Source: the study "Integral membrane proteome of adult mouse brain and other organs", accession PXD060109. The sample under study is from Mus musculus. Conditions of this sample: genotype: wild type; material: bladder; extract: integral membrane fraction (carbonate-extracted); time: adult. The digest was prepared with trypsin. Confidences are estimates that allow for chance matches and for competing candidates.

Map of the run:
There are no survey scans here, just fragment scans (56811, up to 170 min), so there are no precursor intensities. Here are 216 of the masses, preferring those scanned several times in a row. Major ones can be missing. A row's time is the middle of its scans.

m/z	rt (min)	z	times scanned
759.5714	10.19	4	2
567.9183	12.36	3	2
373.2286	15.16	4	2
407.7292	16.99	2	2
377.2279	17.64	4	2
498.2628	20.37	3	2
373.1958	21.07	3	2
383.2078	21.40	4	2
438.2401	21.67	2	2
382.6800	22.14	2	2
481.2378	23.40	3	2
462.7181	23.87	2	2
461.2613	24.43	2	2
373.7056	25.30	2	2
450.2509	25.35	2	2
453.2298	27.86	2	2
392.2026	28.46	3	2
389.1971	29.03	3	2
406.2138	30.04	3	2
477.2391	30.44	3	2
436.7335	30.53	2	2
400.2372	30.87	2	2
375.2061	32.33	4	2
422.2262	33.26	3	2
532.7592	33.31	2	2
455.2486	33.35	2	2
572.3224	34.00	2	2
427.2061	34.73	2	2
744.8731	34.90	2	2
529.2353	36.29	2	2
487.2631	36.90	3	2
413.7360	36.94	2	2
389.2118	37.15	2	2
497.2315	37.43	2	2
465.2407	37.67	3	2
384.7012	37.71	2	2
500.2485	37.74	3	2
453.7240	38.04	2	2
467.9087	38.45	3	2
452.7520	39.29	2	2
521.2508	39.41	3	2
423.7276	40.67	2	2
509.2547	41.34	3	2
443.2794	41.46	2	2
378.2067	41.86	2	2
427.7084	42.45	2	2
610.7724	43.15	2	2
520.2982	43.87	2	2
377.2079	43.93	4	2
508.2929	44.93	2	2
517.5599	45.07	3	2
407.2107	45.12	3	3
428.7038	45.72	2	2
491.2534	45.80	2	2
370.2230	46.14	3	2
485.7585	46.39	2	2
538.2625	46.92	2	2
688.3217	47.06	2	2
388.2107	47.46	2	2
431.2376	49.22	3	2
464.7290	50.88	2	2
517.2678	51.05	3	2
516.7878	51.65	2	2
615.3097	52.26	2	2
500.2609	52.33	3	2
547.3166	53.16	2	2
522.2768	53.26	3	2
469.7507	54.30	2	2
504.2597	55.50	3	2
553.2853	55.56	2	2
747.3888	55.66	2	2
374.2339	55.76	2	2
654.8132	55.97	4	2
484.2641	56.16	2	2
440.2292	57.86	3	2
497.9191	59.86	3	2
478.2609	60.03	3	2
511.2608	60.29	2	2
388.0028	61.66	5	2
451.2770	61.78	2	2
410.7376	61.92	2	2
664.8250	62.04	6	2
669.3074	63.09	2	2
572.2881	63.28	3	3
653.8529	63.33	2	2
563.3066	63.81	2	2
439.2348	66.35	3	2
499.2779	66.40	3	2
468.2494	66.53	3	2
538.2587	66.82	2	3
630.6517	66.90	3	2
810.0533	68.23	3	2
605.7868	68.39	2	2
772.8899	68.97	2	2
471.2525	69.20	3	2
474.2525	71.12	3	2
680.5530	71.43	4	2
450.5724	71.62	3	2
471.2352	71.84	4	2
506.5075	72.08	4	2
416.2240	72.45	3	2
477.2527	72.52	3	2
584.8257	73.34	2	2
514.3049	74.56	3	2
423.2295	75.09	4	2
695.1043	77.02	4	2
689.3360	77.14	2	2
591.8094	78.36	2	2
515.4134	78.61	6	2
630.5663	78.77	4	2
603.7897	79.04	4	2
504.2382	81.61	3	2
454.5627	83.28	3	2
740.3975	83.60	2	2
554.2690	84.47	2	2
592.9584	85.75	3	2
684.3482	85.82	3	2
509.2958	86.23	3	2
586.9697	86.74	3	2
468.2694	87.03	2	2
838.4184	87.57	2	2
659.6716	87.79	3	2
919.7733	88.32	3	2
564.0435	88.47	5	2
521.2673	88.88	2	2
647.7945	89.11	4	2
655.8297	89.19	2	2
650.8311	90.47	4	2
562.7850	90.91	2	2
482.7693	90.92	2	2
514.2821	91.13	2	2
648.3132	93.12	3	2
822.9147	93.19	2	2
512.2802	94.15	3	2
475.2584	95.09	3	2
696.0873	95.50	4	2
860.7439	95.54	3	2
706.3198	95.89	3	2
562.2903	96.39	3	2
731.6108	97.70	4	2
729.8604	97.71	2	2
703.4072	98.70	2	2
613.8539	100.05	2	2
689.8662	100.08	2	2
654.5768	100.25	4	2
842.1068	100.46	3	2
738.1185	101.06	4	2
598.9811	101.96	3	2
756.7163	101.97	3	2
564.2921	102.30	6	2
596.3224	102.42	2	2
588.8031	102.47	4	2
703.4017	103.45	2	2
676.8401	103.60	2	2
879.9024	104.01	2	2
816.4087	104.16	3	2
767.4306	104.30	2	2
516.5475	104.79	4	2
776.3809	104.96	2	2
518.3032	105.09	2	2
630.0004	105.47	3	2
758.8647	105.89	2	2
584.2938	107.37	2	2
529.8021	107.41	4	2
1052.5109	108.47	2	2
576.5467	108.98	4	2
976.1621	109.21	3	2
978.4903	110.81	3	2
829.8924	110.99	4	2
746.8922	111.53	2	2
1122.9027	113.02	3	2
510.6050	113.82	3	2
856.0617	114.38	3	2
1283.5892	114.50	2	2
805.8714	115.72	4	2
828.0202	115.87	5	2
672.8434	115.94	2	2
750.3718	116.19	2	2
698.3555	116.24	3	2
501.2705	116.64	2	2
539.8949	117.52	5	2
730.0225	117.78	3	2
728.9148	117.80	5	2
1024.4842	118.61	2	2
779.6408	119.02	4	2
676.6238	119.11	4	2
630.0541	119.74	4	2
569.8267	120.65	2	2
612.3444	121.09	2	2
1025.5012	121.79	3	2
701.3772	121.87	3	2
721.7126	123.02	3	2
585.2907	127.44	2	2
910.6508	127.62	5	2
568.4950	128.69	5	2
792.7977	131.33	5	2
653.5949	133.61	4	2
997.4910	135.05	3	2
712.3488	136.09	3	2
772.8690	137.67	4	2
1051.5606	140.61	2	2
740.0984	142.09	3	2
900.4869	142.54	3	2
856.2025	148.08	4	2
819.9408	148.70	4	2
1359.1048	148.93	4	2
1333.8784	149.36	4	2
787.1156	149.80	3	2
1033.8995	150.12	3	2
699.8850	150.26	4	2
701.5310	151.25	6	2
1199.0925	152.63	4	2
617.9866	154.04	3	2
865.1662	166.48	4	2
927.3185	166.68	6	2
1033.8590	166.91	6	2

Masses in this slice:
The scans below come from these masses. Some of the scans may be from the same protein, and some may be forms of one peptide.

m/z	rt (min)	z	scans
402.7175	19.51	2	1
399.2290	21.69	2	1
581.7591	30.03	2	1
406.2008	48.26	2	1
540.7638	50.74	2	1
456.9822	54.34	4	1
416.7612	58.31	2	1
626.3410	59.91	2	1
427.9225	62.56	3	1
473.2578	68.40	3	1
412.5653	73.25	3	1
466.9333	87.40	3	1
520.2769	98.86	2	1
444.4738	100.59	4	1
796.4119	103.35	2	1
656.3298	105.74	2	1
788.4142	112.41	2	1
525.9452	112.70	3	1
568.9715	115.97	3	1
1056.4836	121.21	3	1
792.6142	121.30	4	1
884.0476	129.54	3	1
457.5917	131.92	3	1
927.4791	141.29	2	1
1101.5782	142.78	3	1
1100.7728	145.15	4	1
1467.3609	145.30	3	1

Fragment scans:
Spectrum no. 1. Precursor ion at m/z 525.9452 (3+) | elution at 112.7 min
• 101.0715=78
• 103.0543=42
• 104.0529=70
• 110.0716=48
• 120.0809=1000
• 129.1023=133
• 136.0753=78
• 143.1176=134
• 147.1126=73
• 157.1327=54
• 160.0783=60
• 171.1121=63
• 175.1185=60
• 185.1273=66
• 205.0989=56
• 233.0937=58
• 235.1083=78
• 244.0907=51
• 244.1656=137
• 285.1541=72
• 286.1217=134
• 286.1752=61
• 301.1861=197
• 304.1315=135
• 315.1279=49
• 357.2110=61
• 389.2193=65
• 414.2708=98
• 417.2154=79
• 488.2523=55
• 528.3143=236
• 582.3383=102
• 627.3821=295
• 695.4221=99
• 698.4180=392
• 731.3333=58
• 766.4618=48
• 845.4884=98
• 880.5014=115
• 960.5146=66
Ions assigned: 147.1126 = y1 | 244.1656 = y2 | 301.1861 = y3 | 414.2708 = y4 | 528.3143 = y5 | 627.3821 = y6 | 698.4180 = y7 | 845.4884 = y8 | 960.5146 = y9 | 233.0937 = b2 | 304.1315 = b3 | 417.2154 = b4 | 488.2523 = b5 | 731.3333 = b7 | 129.1023 = y1-H2O | 286.1217 = b3-H2O | 205.0989 = a2 | 389.2193 = a4 | 143.1176 = int AV-CO | 157.1327 = int AL-CO | 171.1121 = int AV | 185.1273 = int AL | 244.0907 = int QD | 285.1541 = int AVN | 286.1752 = int TAL | 315.1279 = int AQD | 357.2110 = int TALA | 101.0715 = imm Q | 104.0529 = imm M | 120.0809 = imm F
Candidate sequences:
1. MTALAQDFAVNLGPK (0.99)
From: Carnitine O-palmitoyltransferase 1, liver isoform (Cpt1a, P97742)

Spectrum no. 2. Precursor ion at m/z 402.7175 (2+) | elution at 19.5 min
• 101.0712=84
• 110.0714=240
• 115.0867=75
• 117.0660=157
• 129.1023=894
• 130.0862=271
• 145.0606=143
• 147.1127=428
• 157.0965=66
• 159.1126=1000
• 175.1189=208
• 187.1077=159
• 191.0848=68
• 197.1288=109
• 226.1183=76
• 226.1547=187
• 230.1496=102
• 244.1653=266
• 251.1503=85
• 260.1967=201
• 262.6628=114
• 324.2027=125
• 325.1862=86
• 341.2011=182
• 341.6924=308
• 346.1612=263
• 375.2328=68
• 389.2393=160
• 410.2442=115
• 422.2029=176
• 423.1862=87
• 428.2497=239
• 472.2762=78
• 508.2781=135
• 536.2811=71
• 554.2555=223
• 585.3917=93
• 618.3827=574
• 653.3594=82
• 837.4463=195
Ions assigned: 147.1127 = y1 | 226.1547 = b2 | 129.1023 = y1-H2O | 130.0862 = y1-NH3 | 230.1496 = y2-H2O | 428.2497 = y4-CH4SO
Candidate sequences:
1. KPSM(ox)PTK (0.25)
2. another sequence or form (0.75)
From: Proline rich 22 (Prr22, F6TNE3), if the peptide is right

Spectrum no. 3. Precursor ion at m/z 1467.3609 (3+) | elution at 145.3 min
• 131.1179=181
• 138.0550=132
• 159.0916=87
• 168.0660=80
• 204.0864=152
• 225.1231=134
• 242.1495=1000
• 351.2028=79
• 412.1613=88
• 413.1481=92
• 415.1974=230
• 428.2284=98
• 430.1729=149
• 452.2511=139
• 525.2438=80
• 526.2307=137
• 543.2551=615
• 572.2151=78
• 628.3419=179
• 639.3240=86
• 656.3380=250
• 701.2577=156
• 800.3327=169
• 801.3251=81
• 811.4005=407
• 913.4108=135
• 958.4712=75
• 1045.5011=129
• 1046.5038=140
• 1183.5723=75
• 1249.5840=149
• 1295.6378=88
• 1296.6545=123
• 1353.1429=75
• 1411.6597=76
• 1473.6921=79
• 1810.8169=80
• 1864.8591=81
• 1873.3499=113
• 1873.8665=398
Ions assigned: 351.2028 = y3 | 452.2511 = y4 | 811.4005 = y7 | 958.4712 = y8 | 1045.5011 = y9 | 1295.6378 = y11 | 242.1495 = b2 | 428.2284 = b3 | 543.2551 = b4 | 656.3380 = b5 | 1249.5840 = y23-NH3 2+ | 225.1231 = b2-NH3 | 525.2438 = b4-H2O | 526.2307 = b4-NH3 | 628.3419 = a5 | 415.1974 = int WDI | 430.1729 = int QWD | 572.2151 = int PGEC(cam)Q | 701.2577 = int PGEC(cam)QE | 159.0916 = imm W | 1046.5038 = y9 isotope
Candidate sequences:
1. LQWDIPGEC(cam)QEVIETSLSSASFLANDVDLHSFPFDTFGK (0.90)
From: Carnitine O-palmitoyltransferase 1, liver isoform (Cpt1a, P97742)

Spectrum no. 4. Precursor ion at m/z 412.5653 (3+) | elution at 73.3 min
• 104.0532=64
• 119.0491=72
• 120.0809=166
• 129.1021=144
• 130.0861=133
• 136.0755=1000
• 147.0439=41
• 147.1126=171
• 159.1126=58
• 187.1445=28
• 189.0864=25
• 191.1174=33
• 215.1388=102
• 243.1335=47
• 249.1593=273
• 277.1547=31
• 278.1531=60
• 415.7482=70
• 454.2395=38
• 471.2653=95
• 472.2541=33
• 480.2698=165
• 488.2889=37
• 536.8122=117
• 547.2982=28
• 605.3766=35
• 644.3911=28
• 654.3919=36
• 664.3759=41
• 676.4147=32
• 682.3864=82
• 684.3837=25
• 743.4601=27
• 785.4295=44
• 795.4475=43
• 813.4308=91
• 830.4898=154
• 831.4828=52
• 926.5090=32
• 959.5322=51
Ions assigned: 147.1126 = y1 | 278.1531 = y2 | 488.2889 = y4 | 644.3911 = y5 | 743.4601 = y6 | 830.4898 = y7 | 415.7482 = y7 2+ | 959.5322 = y8 | 480.2698 = y8 2+ | 536.8122 = y9 2+ | 277.1547 = b2 | 129.1021 = y1-H2O | 130.0861 = y1-NH3 | 471.2653 = y4-NH3 | 249.1593 = a2 | 215.1388 = int LE-CO | 243.1335 = int LE | 472.2541 = int ESVR | 104.0532 = imm M | 136.0755 = imm Y
Candidate sequences:
1. YLESVRPLMK (0.99)
From: Carnitine O-palmitoyltransferase 1, liver isoform (Cpt1a, P97742)

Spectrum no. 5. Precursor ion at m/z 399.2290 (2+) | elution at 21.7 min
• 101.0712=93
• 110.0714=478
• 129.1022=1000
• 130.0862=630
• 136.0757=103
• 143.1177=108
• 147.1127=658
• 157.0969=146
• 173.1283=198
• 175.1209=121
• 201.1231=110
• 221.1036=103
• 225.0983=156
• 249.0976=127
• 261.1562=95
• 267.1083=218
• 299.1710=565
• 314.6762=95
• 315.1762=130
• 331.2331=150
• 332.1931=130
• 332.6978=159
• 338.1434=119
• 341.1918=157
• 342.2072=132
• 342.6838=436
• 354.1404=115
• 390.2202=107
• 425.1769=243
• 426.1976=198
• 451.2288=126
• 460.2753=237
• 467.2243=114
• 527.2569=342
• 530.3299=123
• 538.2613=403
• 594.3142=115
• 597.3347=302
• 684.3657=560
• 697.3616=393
Ions assigned: 147.1127 = y1 | 331.2331 = y3 | 460.2753 = y4 | 597.3347 = y5 | 299.1710 = y5 2+ | 684.3657 = y6 | 342.6838 = y6 2+ | 201.1231 = b2 | 467.2243 = b4 | 538.2613 = b5 | 129.1022 = y1-H2O | 130.0862 = y1-NH3 | 173.1283 = a2 | 390.2202 = precursor-H2O 2+ | 225.0983 = int SH | 249.0976 = int HE-H2O | 267.1083 = int HE | 338.1434 = int HEA | 354.1404 = int SHE | 425.1769 = int SHEA | 451.2288 = int HEAL | 110.0714 = imm H
Candidate sequences:
1. LSHEALK (0.99)
From: Carnitine O-palmitoyltransferase 1, liver isoform (Cpt1a, P97742)

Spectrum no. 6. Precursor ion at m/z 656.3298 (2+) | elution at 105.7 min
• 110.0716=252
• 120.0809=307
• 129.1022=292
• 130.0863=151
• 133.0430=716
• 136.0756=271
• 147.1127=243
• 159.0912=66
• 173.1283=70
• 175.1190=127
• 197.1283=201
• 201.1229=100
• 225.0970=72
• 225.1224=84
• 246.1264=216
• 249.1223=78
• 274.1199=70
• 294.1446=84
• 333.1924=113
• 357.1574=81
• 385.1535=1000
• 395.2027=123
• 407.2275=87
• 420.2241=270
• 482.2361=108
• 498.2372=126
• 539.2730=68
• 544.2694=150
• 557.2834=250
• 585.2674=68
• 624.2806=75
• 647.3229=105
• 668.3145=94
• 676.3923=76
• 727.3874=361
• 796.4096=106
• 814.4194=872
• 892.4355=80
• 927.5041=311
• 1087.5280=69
Ions assigned: 147.1127 = y1 | 333.1924 = y2 | 420.2241 = y3 | 557.2834 = y4 | 727.3874 = y6 | 814.4194 = y7 | 927.5041 = y8 | 1087.5280 = y9 | 544.2694 = y9 2+ | 225.1224 = b2 | 385.1535 = b3 | 498.2372 = b4 | 585.2674 = b5 | 892.4355 = b8 | 129.1022 = y1-H2O | 130.0863 = y1-NH3 | 539.2730 = y4-H2O | 796.4096 = y7-H2O | 624.2806 = b6-H2O | 197.1283 = a2 | 357.1574 = a3 | 647.3229 = precursor-H2O 2+ | 173.1283 = int LS-CO | 201.1229 = int LS | 225.0970 = int HS | 246.1264 = int IC(cam)-CO | 274.1199 = int IC(cam) | 395.2027 = int SGLH | 110.0716 = imm H | 133.0430 = imm C(cam) | 159.0912 = imm W
Candidate sequences:
1. (pyro)-QIC(cam)LSGLHSWK (0.99)
From: Carnitine O-palmitoyltransferase 1, liver isoform (Cpt1a, P97742)

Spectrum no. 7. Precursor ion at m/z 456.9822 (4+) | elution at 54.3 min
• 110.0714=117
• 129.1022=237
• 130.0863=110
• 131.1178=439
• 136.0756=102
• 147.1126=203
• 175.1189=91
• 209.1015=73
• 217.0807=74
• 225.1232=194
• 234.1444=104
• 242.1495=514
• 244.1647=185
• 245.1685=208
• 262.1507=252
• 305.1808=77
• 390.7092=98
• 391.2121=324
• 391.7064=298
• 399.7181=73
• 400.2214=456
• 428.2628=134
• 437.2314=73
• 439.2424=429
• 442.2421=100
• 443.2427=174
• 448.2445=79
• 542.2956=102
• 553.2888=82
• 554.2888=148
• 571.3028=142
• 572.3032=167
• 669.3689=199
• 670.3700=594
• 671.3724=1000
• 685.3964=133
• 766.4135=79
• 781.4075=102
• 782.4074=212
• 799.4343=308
Ions assigned: 175.1189 = y1 | 262.1507 = y2 | 542.2956 = y9 2+ | 110.0714 = imm H
Candidate sequences:
1. IPGEETDTIQHVKDSR (0.60)
2. another sequence or form (0.40)
From: Carnitine O-palmitoyltransferase 1, liver isoform (Cpt1a, P97742), if the peptide is right

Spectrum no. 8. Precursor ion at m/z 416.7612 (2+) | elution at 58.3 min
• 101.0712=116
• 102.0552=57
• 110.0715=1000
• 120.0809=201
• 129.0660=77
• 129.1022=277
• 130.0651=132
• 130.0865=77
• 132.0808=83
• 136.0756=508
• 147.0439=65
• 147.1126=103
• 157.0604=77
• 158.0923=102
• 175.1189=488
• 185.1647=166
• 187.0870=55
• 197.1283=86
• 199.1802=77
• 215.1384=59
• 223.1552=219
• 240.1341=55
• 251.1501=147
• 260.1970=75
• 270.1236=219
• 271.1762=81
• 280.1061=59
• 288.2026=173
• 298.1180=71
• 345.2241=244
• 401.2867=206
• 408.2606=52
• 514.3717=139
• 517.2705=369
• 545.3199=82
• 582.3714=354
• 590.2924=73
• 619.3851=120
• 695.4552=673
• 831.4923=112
Ions assigned: 147.1126 = y1 | 260.1970 = y2 | 582.3714 = y5 | 695.4552 = y6 | 251.1501 = b2 | 129.1022 = y1-H2O | 130.0865 = y1-NH3 | 223.1552 = a2 | 110.0715 = imm H
Candidate sequences:
1. HLGKHLK (0.85)
2. another sequence or form (0.15)
From: Tetratricopeptide repeat domain 39D (Ttc39d, Q0VF76)

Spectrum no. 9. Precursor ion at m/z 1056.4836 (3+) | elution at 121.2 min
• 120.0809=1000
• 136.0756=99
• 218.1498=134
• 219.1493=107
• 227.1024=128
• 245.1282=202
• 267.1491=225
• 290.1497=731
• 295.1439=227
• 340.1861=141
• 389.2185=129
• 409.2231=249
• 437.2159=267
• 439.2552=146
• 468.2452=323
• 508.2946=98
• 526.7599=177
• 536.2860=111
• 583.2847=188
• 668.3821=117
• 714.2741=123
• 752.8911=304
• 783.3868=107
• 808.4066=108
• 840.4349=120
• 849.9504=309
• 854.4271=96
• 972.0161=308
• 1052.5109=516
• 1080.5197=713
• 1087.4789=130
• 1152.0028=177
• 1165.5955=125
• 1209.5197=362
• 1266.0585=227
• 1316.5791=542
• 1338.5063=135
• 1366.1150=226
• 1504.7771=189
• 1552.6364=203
Ions assigned: 218.1498 = y2 | 468.2452 = y4 | 783.3868 = y7 | 854.4271 = y8 | 1080.5197 = y10 | 1087.4789 = y19 2+ | 1152.0028 = y20 2+ | 1209.5197 = y21 2+ | 1266.0585 = y22 2+ | 1316.5791 = y23 2+ | 1366.1150 = y24 2+ | 290.1497 = b3 | 437.2159 = b4 | 536.2860 = b5 | 409.2231 = a4 | 508.2946 = a5 | 227.1024 = int PE | 267.1491 = int FF-CO | 295.1439 = int FF | 120.0809 = imm F | 136.0756 = imm Y
Candidate sequences:
1. AAFFVTLDESEQGYREEDPEASIDSYAK (0.90)
From: Carnitine O-palmitoyltransferase 1, liver isoform (Cpt1a, P97742)

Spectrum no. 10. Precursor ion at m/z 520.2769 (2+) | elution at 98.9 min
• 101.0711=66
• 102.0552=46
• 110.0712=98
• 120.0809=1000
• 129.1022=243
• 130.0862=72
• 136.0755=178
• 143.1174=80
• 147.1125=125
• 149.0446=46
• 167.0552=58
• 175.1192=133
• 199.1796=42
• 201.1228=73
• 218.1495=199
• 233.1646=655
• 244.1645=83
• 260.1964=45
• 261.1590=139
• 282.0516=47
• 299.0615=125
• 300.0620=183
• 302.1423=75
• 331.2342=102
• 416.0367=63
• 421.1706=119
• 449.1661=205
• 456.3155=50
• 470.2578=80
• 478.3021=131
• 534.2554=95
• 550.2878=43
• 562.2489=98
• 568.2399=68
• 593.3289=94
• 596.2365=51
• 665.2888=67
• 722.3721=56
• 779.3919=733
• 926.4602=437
Ions assigned: 147.1125 = y1 | 218.1495 = y2 | 331.2342 = y3 | 478.3021 = y4 | 593.3289 = y5 | 722.3721 = y6 | 779.3919 = y7 | 926.4602 = y8 | 261.1590 = b2 | 562.2489 = b5 | 129.1022 = y1-H2O | 130.0862 = y1-NH3 | 201.1228 = y2-NH3 | 233.1646 = a2 | 534.2554 = a5 | 449.1661 = int FGED | 102.0552 = imm E | 120.0809 = imm F
Candidate sequences:
1. IFGEDFIAK (0.99)
From: Heat shock 70 kDa protein 12B (Hspa12b, Q9CZJ2)

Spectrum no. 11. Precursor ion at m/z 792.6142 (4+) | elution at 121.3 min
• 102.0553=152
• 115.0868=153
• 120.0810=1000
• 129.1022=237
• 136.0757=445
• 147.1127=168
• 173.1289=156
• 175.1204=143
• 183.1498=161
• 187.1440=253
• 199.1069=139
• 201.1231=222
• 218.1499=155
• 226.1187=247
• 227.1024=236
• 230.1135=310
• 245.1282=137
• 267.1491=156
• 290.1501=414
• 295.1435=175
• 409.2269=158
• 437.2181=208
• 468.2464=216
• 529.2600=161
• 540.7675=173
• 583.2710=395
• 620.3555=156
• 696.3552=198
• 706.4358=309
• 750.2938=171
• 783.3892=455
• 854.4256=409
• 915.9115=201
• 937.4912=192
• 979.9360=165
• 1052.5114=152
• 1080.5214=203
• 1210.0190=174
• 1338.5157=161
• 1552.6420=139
Same neutral mass as scan 9, at another charge and at about the same time. Recurring here: scan 9's b3, b4, y2, y4, y7, y8 and y10.
Ions assigned: 147.1127 = y1 | 218.1499 = y2 | 468.2464 = y4 | 583.2710 = y5 | 696.3552 = y6 | 783.3892 = y7 | 854.4256 = y8 | 1080.5214 = y10 | 540.7675 = y10 2+ | 290.1501 = b3 | 437.2181 = b4 | 129.1022 = y1-H2O | 201.1231 = y2-NH3 | 115.0868 = a2 | 409.2269 = a4 | 199.1069 = int PE-CO | 227.1024 = int PE | 267.1491 = int FF-CO | 295.1435 = int FF | 102.0553 = imm E | 120.0810 = imm F | 136.0757 = imm Y
Candidate sequences:
1. AAFFVTLDESEQGYREEDPEASIDSYAK (0.90)
From: Carnitine O-palmitoyltransferase 1, liver isoform (Cpt1a, P97742)

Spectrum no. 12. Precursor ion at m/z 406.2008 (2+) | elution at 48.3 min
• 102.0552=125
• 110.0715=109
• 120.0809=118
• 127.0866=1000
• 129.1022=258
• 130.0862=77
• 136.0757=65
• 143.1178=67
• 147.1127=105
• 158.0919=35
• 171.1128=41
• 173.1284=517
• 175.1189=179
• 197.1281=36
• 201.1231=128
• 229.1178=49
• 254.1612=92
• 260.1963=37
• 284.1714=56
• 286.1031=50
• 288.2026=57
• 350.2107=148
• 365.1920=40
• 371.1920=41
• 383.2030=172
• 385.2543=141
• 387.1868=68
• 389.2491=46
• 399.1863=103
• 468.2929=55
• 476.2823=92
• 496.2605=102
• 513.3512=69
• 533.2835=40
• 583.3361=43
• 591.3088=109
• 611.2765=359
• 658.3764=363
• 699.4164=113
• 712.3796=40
Ions assigned: 175.1189 = y1 | 496.2605 = y4 | 611.2765 = y5 | 201.1231 = b2 | 158.0919 = y1-NH3 | 173.1284 = a2 | 120.0809 = imm F
Candidate sequences:
1. SIDSSFR (0.80)
2. another sequence or form (0.20)
From: Heat shock 70 kDa protein 12B (Hspa12b, Q9CZJ2), if the peptide is right

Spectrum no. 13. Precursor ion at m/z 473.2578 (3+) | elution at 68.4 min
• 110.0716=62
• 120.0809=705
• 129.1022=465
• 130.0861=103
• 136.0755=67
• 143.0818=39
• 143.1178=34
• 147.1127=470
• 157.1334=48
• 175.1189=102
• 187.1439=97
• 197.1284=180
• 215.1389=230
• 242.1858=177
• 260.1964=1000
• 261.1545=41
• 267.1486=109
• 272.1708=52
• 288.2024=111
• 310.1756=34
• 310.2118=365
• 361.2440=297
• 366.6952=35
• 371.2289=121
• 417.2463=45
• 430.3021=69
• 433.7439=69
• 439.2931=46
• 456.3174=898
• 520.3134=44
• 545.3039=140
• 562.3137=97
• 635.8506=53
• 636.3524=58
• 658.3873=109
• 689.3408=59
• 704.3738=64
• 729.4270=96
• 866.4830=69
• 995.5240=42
Ions assigned: 175.1189 = y1 | 288.2024 = y2 | 417.2463 = y3 | 545.3039 = y4 | 658.3873 = y5 | 729.4270 = y6 | 866.4830 = y7 | 433.7439 = y7 2+ | 995.5240 = y8 | 562.3137 = y9 2+ | 635.8506 = y10 2+ | 689.3408 = b5 | 267.1486 = a2 | 110.0716 = imm H | 120.0809 = imm F | 636.3524 = y10 2+ isotope
Candidate sequences:
1. FFKEHALQELR (0.99)
From: Heat shock 70 kDa protein 12B (Hspa12b, Q9CZJ2)

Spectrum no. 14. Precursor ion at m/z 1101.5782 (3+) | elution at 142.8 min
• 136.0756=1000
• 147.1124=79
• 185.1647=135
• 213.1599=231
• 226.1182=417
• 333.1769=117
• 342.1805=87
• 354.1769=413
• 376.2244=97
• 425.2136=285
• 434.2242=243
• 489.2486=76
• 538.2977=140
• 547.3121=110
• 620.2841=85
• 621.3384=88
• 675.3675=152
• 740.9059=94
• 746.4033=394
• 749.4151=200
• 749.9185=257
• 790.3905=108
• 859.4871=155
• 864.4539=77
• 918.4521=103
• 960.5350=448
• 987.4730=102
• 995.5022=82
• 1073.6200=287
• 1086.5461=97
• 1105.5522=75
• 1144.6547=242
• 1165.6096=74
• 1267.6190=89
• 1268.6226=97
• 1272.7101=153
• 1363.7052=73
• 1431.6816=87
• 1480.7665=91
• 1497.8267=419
Ions assigned: 147.1124 = y1 | 333.1769 = y3 | 434.2242 = y4 | 547.3121 = y5 | 675.3675 = y6 | 746.4033 = y7 | 859.4871 = y8 | 960.5350 = y9 | 1073.6200 = y10 | 1144.6547 = y11 | 1272.7101 = y12 | 1497.8267 = y14 | 749.4151 = y14 2+ | 213.1599 = b2 | 376.2244 = b3 | 995.5022 = b8 | 1165.6096 = b10 | 740.9059 = y14-NH3 2+ | 185.1647 = a2 | 226.1182 = int PQ | 342.1805 = int PPF | 354.1769 = int PQQ | 425.2136 = int PQQA | 489.2486 = int PPFF | 538.2977 = int PQQAI | 136.0756 = imm Y | 749.9185 = y14 2+ isotope
Candidate sequences:
1. LVYPPFFMGLGASVYYPQQAITIAQITGEK (0.99)
From: MICOS complex subunit Mic26 (Apoo, Q9DCZ4)

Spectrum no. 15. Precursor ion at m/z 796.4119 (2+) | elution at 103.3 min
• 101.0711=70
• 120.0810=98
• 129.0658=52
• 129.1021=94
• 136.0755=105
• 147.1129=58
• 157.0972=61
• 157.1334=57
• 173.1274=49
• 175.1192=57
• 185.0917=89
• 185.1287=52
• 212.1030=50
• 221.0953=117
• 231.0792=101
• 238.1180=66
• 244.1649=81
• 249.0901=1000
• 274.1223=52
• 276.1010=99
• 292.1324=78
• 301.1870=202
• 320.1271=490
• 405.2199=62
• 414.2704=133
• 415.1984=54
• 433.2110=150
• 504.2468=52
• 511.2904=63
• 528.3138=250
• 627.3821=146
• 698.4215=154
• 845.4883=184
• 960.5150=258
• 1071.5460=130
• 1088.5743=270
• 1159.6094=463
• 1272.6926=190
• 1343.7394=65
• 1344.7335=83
Relative to scan 1, this peptide measures about 16.00 Da heavier. The peaks in common include scan 1's y2, y3, y4, y5, y6, y7, y8 and y9. Moved by the same mass: that scan's b2 to 249.0901, b3 to 320.1271, b4 to 433.2110, b5 to 504.2468.
Ions assigned: 147.1129 = y1 | 244.1649 = y2 | 301.1870 = y3 | 414.2704 = y4 | 528.3138 = y5 | 627.3821 = y6 | 698.4215 = y7 | 845.4883 = y8 | 960.5150 = y9 | 1088.5743 = y10 | 1159.6094 = y11 | 1272.6926 = y12 | 1343.7394 = y13 | 249.0901 = b2 | 320.1271 = b3 | 433.2110 = b4 | 504.2468 = b5 | 129.1021 = y1-H2O | 511.2904 = y5-NH3 | 1071.5460 = y10-NH3 | 185.0917 = b2-CH4SO | 231.0792 = b2-H2O | 415.1984 = b4-H2O | 221.0953 = a2 | 292.1324 = a3 | 157.1334 = int AL-CO | 185.1287 = int AL | 101.0711 = imm Q | 120.0810 = imm F | 1344.7335 = y13 isotope
Candidate sequences:
1. M(ox)TALAQDFAVNLGPK (0.99)
From: Carnitine O-palmitoyltransferase 1, liver isoform (Cpt1a, P97742)

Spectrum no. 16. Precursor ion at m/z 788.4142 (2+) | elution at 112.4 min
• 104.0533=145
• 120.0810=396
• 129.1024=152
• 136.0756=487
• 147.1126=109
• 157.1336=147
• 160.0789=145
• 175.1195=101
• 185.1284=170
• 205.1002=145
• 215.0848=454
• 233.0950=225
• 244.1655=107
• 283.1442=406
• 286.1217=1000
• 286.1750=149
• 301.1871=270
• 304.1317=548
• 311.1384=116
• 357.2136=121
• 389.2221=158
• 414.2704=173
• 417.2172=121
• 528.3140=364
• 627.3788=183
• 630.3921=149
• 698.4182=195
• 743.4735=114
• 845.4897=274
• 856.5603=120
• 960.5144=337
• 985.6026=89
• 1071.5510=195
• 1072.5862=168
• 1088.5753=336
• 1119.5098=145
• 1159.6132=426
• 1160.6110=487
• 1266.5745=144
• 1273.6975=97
The same neutral mass as scan 1, in a different charge state and at about the same time. The peaks in common include that scan's y2, y3, y4, y5, y6, y7, y8 and y9.
Ions assigned: 147.1126 = y1 | 244.1655 = y2 | 301.1871 = y3 | 414.2704 = y4 | 528.3140 = y5 | 627.3788 = y6 | 698.4182 = y7 | 845.4897 = y8 | 960.5144 = y9 | 1088.5753 = y10 | 1159.6132 = y11 | 233.0950 = b2 | 304.1317 = b3 | 417.2172 = b4 | 129.1024 = y1-H2O | 1071.5510 = y10-NH3 | 215.0848 = b2-H2O | 286.1217 = b3-H2O | 205.1002 = a2 | 389.2221 = a4 | 157.1336 = int AL-CO | 185.1284 = int AL | 286.1750 = int TAL | 357.2136 = int TALA | 104.0533 = imm M | 120.0810 = imm F | 1160.6110 = y11 isotope
Candidate sequences:
1. MTALAQDFAVNLGPK (0.99)
From: Carnitine O-palmitoyltransferase 1, liver isoform (Cpt1a, P97742)

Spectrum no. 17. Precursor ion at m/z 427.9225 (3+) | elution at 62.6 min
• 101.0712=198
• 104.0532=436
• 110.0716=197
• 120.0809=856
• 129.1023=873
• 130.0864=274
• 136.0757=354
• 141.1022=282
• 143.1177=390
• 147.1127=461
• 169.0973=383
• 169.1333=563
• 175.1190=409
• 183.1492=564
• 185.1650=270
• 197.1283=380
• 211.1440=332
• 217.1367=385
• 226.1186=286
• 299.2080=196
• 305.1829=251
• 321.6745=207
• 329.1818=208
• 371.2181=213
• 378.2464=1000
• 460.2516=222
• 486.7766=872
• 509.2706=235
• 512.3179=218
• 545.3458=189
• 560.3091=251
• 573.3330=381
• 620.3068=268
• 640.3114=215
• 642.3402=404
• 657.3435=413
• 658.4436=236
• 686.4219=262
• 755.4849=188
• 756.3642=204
Ions assigned: 175.1190 = y1 | 486.7766 = y9 2+ | 211.1440 = b2 | 183.1492 = a2
Candidate sequences:
1. LPVPAVKDTVSR (0.90)
From: Carnitine O-palmitoyltransferase 1, liver isoform (Cpt1a, P97742)

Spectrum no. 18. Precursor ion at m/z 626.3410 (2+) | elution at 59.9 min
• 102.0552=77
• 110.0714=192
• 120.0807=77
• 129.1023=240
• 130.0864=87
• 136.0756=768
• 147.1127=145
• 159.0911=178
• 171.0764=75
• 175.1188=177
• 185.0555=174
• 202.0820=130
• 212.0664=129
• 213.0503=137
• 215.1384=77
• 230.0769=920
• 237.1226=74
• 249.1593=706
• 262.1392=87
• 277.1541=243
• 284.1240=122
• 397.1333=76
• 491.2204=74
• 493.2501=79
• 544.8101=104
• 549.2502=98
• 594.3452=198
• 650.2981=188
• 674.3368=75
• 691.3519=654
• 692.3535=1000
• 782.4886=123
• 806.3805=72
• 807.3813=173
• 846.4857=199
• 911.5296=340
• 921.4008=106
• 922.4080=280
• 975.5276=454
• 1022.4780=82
Compared with scan 4, the neutral mass is about 15.99 Da heavier. The peaks in common include scan 4's b2 and y1. Moved by the same mass, divided by the ion's charge: scan 4's y7 to 846.4857, y8 to 975.5276, y9 2+ to 544.8101.
Ions assigned: 147.1127 = y1 | 846.4857 = y7 | 975.5276 = y8 | 544.8101 = y9 2+ | 277.1541 = b2 | 129.1023 = y1-H2O | 130.0864 = y1-NH3 | 782.4886 = y7-CH4SO | 911.5296 = y8-CH4SO | 249.1593 = a2 | 594.3452 = precursor-CH4SO 2+ | 102.0552 = imm E | 136.0756 = imm Y
Candidate sequences:
1. YLESVRPLM(ox)K (0.90)
From: Carnitine O-palmitoyltransferase 1, liver isoform (Cpt1a, P97742)
Likely co-fragmented peptide: DNVDDPTGNFR [z=2] - 175.1188 = y1 | 230.0769 = b2 | 493.2501 = y4 | 691.3519 = y6 | 806.3805 = y7 | 921.4008 = y8

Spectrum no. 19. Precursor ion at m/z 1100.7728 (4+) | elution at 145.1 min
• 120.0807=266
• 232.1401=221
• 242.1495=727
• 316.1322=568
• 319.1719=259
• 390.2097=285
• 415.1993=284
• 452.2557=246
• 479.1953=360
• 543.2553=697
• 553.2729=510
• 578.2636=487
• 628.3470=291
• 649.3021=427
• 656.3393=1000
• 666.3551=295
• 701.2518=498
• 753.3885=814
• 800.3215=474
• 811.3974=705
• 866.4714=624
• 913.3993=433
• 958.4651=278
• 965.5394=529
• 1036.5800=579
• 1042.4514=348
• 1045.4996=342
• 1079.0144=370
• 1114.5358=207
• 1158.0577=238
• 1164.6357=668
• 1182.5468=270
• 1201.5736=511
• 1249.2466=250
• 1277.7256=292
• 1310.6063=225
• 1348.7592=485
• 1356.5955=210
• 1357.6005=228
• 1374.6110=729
Same neutral mass as scan 3, at another charge and at about the same time. Recurring here: that scan's b2, b4, b5, y4, y7, y8 and y9.
Ions assigned: 452.2557 = y4 | 811.3974 = y7 | 958.4651 = y8 | 1045.4996 = y9 | 1182.5468 = y10 | 1079.0144 = y19 2+ | 1114.5358 = y20 2+ | 1158.0577 = y21 2+ | 1201.5736 = y22 2+ | 242.1495 = b2 | 543.2553 = b4 | 656.3393 = b5 | 753.3885 = b6 | 1356.5955 = b11 | 628.3470 = a5 | 415.1993 = int WDI | 701.2518 = int PGEC(cam)QE | 120.0807 = imm F | 1357.6005 = b11 isotope
Candidate sequences:
1. LQWDIPGEC(cam)QEVIETSLSSASFLANDVDLHSFPFDTFGK (0.90)
From: Carnitine O-palmitoyltransferase 1, liver isoform (Cpt1a, P97742)

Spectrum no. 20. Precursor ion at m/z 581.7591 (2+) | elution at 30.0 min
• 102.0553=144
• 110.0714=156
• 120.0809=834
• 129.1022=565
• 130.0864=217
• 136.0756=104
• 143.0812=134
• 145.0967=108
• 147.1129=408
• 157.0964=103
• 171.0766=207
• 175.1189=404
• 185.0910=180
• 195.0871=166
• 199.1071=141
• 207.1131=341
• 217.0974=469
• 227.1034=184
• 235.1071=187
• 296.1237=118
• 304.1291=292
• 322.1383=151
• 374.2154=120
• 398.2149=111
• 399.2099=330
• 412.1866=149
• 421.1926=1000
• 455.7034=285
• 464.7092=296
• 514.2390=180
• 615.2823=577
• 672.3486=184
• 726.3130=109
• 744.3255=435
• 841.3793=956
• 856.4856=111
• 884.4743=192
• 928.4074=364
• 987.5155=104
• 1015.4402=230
Ions assigned: 175.1189 = y1 | 399.2099 = y3 | 514.2390 = y4 | 615.2823 = y5 | 744.3255 = y6 | 841.3793 = y7 | 421.1926 = y7 2+ | 928.4074 = y8 | 464.7092 = y8 2+ | 1015.4402 = y9 | 235.1071 = b2 | 322.1383 = b3 | 726.3130 = y6-H2O | 412.1866 = y7-H2O 2+ | 455.7034 = y8-H2O 2+ | 217.0974 = b2-H2O | 304.1291 = b3-H2O | 207.1131 = a2 | 157.0964 = int SP-CO | 185.0910 = int SP | 199.1071 = int PE-CO | 227.1034 = int PE | 102.0553 = imm E | 110.0714 = imm H | 120.0809 = imm F
Candidate sequences:
1. FSSPETDSHR (0.99)
From: Carnitine O-palmitoyltransferase 1, liver isoform (Cpt1a, P97742)

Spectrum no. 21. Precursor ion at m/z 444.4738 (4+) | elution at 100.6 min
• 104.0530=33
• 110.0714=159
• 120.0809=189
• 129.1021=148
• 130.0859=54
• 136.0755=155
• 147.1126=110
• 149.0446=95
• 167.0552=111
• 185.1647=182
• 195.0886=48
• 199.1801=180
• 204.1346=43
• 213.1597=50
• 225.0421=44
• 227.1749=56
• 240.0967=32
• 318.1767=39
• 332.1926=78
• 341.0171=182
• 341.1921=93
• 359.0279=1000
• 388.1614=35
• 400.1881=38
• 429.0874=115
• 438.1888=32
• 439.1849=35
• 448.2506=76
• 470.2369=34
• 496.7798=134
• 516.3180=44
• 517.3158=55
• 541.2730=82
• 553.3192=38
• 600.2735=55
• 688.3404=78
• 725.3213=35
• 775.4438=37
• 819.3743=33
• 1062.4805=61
Ions assigned: 147.1126 = y1 | 204.1346 = y2 | 341.1921 = y3 | 470.2369 = y4 | 541.2730 = y5 | 688.3404 = y6 | 819.3743 = y7 | 1062.4805 = y9 | 600.2735 = y10 2+ | 725.3213 = y12 2+ | 213.1597 = b2 | 129.1021 = y1-H2O | 130.0859 = y1-NH3 | 185.1647 = a2 | 388.1614 = int SYH | 104.0530 = imm M | 110.0714 = imm H | 120.0809 = imm F | 136.0755 = imm Y
Candidate sequences:
1. VLLSYHGWMFAEHGK (0.99)
From: Carnitine O-palmitoyltransferase 1, liver isoform (Cpt1a, P97742)

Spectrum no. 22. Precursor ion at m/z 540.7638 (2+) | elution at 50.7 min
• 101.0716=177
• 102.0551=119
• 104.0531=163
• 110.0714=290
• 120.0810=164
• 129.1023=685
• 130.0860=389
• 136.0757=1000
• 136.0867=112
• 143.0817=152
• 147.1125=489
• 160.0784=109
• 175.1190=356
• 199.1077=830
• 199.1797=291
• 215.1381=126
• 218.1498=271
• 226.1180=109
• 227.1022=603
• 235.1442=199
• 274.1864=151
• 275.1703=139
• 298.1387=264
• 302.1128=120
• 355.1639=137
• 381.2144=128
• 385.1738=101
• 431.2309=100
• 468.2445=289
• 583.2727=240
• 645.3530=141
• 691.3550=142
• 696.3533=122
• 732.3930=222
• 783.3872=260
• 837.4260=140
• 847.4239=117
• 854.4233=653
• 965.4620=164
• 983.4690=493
Against scan 11, this peptide measures about 2086.91 Da lighter. Recurring here: that scan's y1, y2, y4, y5, y6, y7 and y8.
Ions assigned: 147.1125 = y1 | 218.1498 = y2 | 381.2144 = y3 | 468.2445 = y4 | 583.2727 = y5 | 696.3533 = y6 | 783.3872 = y7 | 854.4233 = y8 | 983.4690 = y9 | 227.1022 = b2 | 298.1387 = b3 | 385.1738 = b4 | 129.1023 = y1-H2O | 130.0860 = y1-NH3 | 965.4620 = y9-H2O | 199.1077 = a2 | 102.0551 = imm E | 136.0757 = imm Y
Candidate sequences:
1. PEASIDSYAK (0.99)
From: Carnitine O-palmitoyltransferase 1, liver isoform (Cpt1a, P97742)

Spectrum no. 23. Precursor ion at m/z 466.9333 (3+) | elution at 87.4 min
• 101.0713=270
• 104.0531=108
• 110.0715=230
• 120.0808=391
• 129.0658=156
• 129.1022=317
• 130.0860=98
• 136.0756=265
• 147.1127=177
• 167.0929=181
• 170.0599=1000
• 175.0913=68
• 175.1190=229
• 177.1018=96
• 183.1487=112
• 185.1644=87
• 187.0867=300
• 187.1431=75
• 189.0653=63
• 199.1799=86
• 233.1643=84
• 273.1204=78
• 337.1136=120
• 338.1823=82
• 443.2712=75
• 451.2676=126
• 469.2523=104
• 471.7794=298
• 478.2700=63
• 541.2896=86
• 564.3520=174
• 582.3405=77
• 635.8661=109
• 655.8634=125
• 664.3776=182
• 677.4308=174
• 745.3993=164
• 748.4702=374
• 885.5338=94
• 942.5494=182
Ions assigned: 175.1190 = y1 | 338.1823 = y2 | 451.2676 = y3 | 564.3520 = y4 | 677.4308 = y5 | 748.4702 = y6 | 942.5494 = y7 | 471.7794 = y7 2+ | 635.8661 = y10 2+ | 664.3776 = y11 2+ | 129.0658 = b2 | 655.8634 = y11-NH3 2+ | 101.0713 = a2 | 273.1204 = int GNT | 110.0715 = imm H | 136.0756 = imm Y
Candidate sequences:
1. AGNTIH(cam)AILLYR (0.75)
2. another sequence or form (0.25)
From: Carnitine O-palmitoyltransferase 1, liver isoform (Cpt1a, P97742), if the peptide is right

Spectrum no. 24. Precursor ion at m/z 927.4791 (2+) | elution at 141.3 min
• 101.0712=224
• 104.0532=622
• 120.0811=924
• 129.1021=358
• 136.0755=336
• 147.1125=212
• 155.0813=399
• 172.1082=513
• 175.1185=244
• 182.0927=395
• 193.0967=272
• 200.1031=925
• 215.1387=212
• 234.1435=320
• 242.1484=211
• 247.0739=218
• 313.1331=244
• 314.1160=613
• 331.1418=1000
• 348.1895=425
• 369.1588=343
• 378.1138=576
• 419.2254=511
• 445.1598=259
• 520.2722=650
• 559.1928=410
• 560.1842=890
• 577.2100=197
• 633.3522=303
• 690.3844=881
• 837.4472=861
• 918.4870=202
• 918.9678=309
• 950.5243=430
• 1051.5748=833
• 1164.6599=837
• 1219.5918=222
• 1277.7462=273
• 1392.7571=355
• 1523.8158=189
Ions assigned: 147.1125 = y1 | 234.1435 = y2 | 348.1895 = y3 | 419.2254 = y4 | 520.2722 = y5 | 633.3522 = y6 | 690.3844 = y7 | 837.4472 = y8 | 950.5243 = y9 | 1051.5748 = y10 | 1164.6599 = y11 | 1277.7462 = y12 | 1392.7571 = y13 | 1523.8158 = y14 | 200.1031 = b2 | 331.1418 = b3 | 577.2100 = b5 | 129.1021 = y1-H2O | 182.0927 = b2-H2O | 313.1331 = b3-H2O | 314.1160 = b3-NH3 | 445.1598 = b4-NH3 | 559.1928 = b5-H2O | 560.1842 = b5-NH3 | 101.0712 = a1 | 172.1082 = a2 | 918.4870 = precursor-H2O 2+ | 918.9678 = precursor-NH3 2+ | 215.1387 = int IT | 247.0739 = int MD | 378.1138 = int MMD | 104.0532 = imm M | 120.0811 = imm F
Candidate sequences:
1. QAMMDIITLFGLTANSK (0.99)
From: Carnitine O-palmitoyltransferase 1, liver isoform (Cpt1a, P97742)

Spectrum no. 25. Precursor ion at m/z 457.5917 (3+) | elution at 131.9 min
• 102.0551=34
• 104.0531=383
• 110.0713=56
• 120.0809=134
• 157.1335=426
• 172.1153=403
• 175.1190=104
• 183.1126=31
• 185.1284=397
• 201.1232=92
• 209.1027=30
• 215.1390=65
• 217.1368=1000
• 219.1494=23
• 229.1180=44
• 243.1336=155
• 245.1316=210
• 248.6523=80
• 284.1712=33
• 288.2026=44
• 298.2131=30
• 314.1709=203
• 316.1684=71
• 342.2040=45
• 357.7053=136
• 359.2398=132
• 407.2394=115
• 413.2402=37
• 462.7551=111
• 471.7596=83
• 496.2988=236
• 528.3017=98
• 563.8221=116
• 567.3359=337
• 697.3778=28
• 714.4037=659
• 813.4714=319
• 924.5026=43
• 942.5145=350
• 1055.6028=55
Ions assigned: 175.1190 = y1 | 288.2026 = y2 | 359.2398 = y3 | 496.2988 = y4 | 248.6523 = y4 2+ | 567.3359 = y5 | 284.1712 = y5 2+ | 714.4037 = y6 | 357.7053 = y6 2+ | 813.4714 = y7 | 407.2394 = y7 2+ | 942.5145 = y8 | 471.7596 = y8 2+ | 1055.6028 = y9 | 528.3017 = y9 2+ | 563.8221 = y10 2+ | 245.1316 = b2 | 316.1684 = b3 | 697.3778 = y6-NH3 | 924.5026 = y8-H2O | 462.7551 = y8-H2O 2+ | 217.1368 = a2 | 157.1335 = int LA-CO | 185.1284 = int LA | 201.1232 = int EV-CO | 209.1027 = int AH | 215.1390 = int LE-CO | 229.1180 = int EV | 243.1336 = int LE | 298.2131 = int LAL | 314.1709 = int ALE | 342.2040 = int LEV | 413.2402 = int ALEV | 102.0551 = imm E | 104.0531 = imm M | 110.0713 = imm H | 120.0809 = imm F
Candidate sequences:
1. MLALEVFAHALR (0.99)
From: Heat shock 70 kDa protein 12B (Hspa12b, Q9CZJ2)

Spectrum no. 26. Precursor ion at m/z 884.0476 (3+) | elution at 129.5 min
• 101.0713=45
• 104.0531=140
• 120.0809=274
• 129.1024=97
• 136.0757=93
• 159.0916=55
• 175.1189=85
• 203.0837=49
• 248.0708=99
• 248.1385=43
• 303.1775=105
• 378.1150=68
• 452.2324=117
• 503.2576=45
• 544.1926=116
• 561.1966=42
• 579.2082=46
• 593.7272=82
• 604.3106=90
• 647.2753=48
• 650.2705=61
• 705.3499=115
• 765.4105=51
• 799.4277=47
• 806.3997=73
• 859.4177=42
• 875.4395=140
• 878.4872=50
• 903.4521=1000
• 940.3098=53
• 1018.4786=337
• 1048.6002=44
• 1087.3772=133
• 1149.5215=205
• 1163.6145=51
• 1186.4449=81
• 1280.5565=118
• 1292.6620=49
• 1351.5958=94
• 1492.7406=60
Ions assigned: 175.1189 = y1 | 303.1775 = y2 | 503.2576 = y4 | 604.3106 = y5 | 705.3499 = y6 | 806.3997 = y7 | 903.4521 = y8 | 452.2324 = y8 2+ | 1018.4786 = y9 | 1149.5215 = y10 | 1280.5565 = y11 | 1351.5958 = y12 | 248.0708 = b2 | 579.2082 = b5 | 940.3098 = b8 | 1087.3772 = b9 | 1186.4449 = b10 | 561.1966 = b5-H2O | 203.0837 = int AM | 378.1150 = int MMD | 101.0713 = imm Q | 104.0531 = imm M | 120.0809 = imm F
Candidate sequences:
1. SC(cam)TTESC(cam)NFVLAMMDPTTTAEQR (0.99)
From: Carnitine O-palmitoyltransferase 1, liver isoform (Cpt1a, P97742)

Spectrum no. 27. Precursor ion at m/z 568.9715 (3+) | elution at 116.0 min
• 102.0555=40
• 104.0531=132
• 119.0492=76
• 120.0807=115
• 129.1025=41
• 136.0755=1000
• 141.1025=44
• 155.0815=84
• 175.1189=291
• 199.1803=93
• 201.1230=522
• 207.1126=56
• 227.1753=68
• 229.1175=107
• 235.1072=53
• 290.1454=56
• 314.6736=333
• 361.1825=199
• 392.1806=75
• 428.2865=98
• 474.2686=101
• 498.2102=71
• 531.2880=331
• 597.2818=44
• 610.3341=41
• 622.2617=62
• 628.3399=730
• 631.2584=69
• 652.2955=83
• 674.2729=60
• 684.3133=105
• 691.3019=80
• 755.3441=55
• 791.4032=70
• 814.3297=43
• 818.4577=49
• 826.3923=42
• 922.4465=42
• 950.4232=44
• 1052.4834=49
Ions assigned: 175.1189 = y1 | 498.2102 = y3 | 597.2818 = y4 | 684.3133 = y5 | 755.3441 = y6 | 826.3923 = y7 | 1052.4834 = y9 | 227.1753 = b2 | 199.1803 = a2 | 102.0555 = imm E | 136.0755 = imm Y
Candidate sequences:
1. LLIALEPEAASVYC(cam)R (0.99)
From: Heat shock 70 kDa protein 12B (Hspa12b, Q9CZJ2)

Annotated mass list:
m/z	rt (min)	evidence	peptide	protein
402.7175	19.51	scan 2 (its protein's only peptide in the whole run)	KPSM(ox)PTK (only a guess)	Prr22, if the peptide is right (rests on one peptide)
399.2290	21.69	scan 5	LSHEALK	Cpt1a
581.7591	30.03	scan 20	FSSPETDSHR	Cpt1a
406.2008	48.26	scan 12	SIDSSFR (uncertain)	Hspa12b, if the peptide is right
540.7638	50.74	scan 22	PEASIDSYAK	Cpt1a
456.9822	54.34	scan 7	IPGEETDTIQHVKDSR (uncertain)	Cpt1a, if the peptide is right
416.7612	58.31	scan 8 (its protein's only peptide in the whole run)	HLGKHLK	Ttc39d (rests on one peptide)
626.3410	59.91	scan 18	YLESVRPLM(ox)K	Cpt1a
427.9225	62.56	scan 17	LPVPAVKDTVSR	Cpt1a
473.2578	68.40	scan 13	FFKEHALQELR	Hspa12b
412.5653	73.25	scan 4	YLESVRPLMK	Cpt1a
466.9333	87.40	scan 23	AGNTIH(cam)AILLYR (uncertain)	Cpt1a, if the peptide is right
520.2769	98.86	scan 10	IFGEDFIAK	Hspa12b
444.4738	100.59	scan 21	VLLSYHGWMFAEHGK	Cpt1a
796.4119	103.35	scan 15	M(ox)TALAQDFAVNLGPK	Cpt1a
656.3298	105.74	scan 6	(pyro)-QIC(cam)LSGLHSWK	Cpt1a
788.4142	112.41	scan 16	MTALAQDFAVNLGPK	Cpt1a
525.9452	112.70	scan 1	MTALAQDFAVNLGPK	Cpt1a
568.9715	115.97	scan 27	LLIALEPEAASVYC(cam)R	Hspa12b
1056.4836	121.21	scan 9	AAFFVTLDESEQGYREEDPEASIDSYAK	Cpt1a
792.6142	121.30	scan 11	AAFFVTLDESEQGYREEDPEASIDSYAK	Cpt1a
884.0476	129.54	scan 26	SC(cam)TTESC(cam)NFVLAMMDPTTTAEQR	Cpt1a
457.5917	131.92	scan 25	MLALEVFAHALR	Hspa12b
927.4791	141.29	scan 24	QAMMDIITLFGLTANSK	Cpt1a
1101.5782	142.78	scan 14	LVYPPFFMGLGASVYYPQQAITIAQITGEK	Apoo
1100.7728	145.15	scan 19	LQWDIPGEC(cam)QEVIETSLSSASFLANDVDLHSFPFDTFGK	Cpt1a
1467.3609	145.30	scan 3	LQWDIPGEC(cam)QEVIETSLSSASFLANDVDLHSFPFDTFGK	Cpt1a

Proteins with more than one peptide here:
- Scans 1, 3, 4, 5, 6, 9, 11, 15, 16, 17, 18, 19, 20, 21, 22, 24 and 26: 12 peptides of Carnitine O-palmitoyltransferase 1, liver isoform (Cpt1a, P97742). These scans cover residues 23-40, 128-142, 174-195, 202-216, 414-441, 518-556, 607-629, 740-749 and 756-772 of its 773 residues. Scans 7 and 23 may belong here too.
- Scans 10, 13, 25 and 27: 4 peptides of Heat shock 70 kDa protein 12B (Hspa12b, Q9CZJ2). These scans cover residues 167-189, 237-251 and 367-375 of its 685 residues. Scan 12 may belong here too.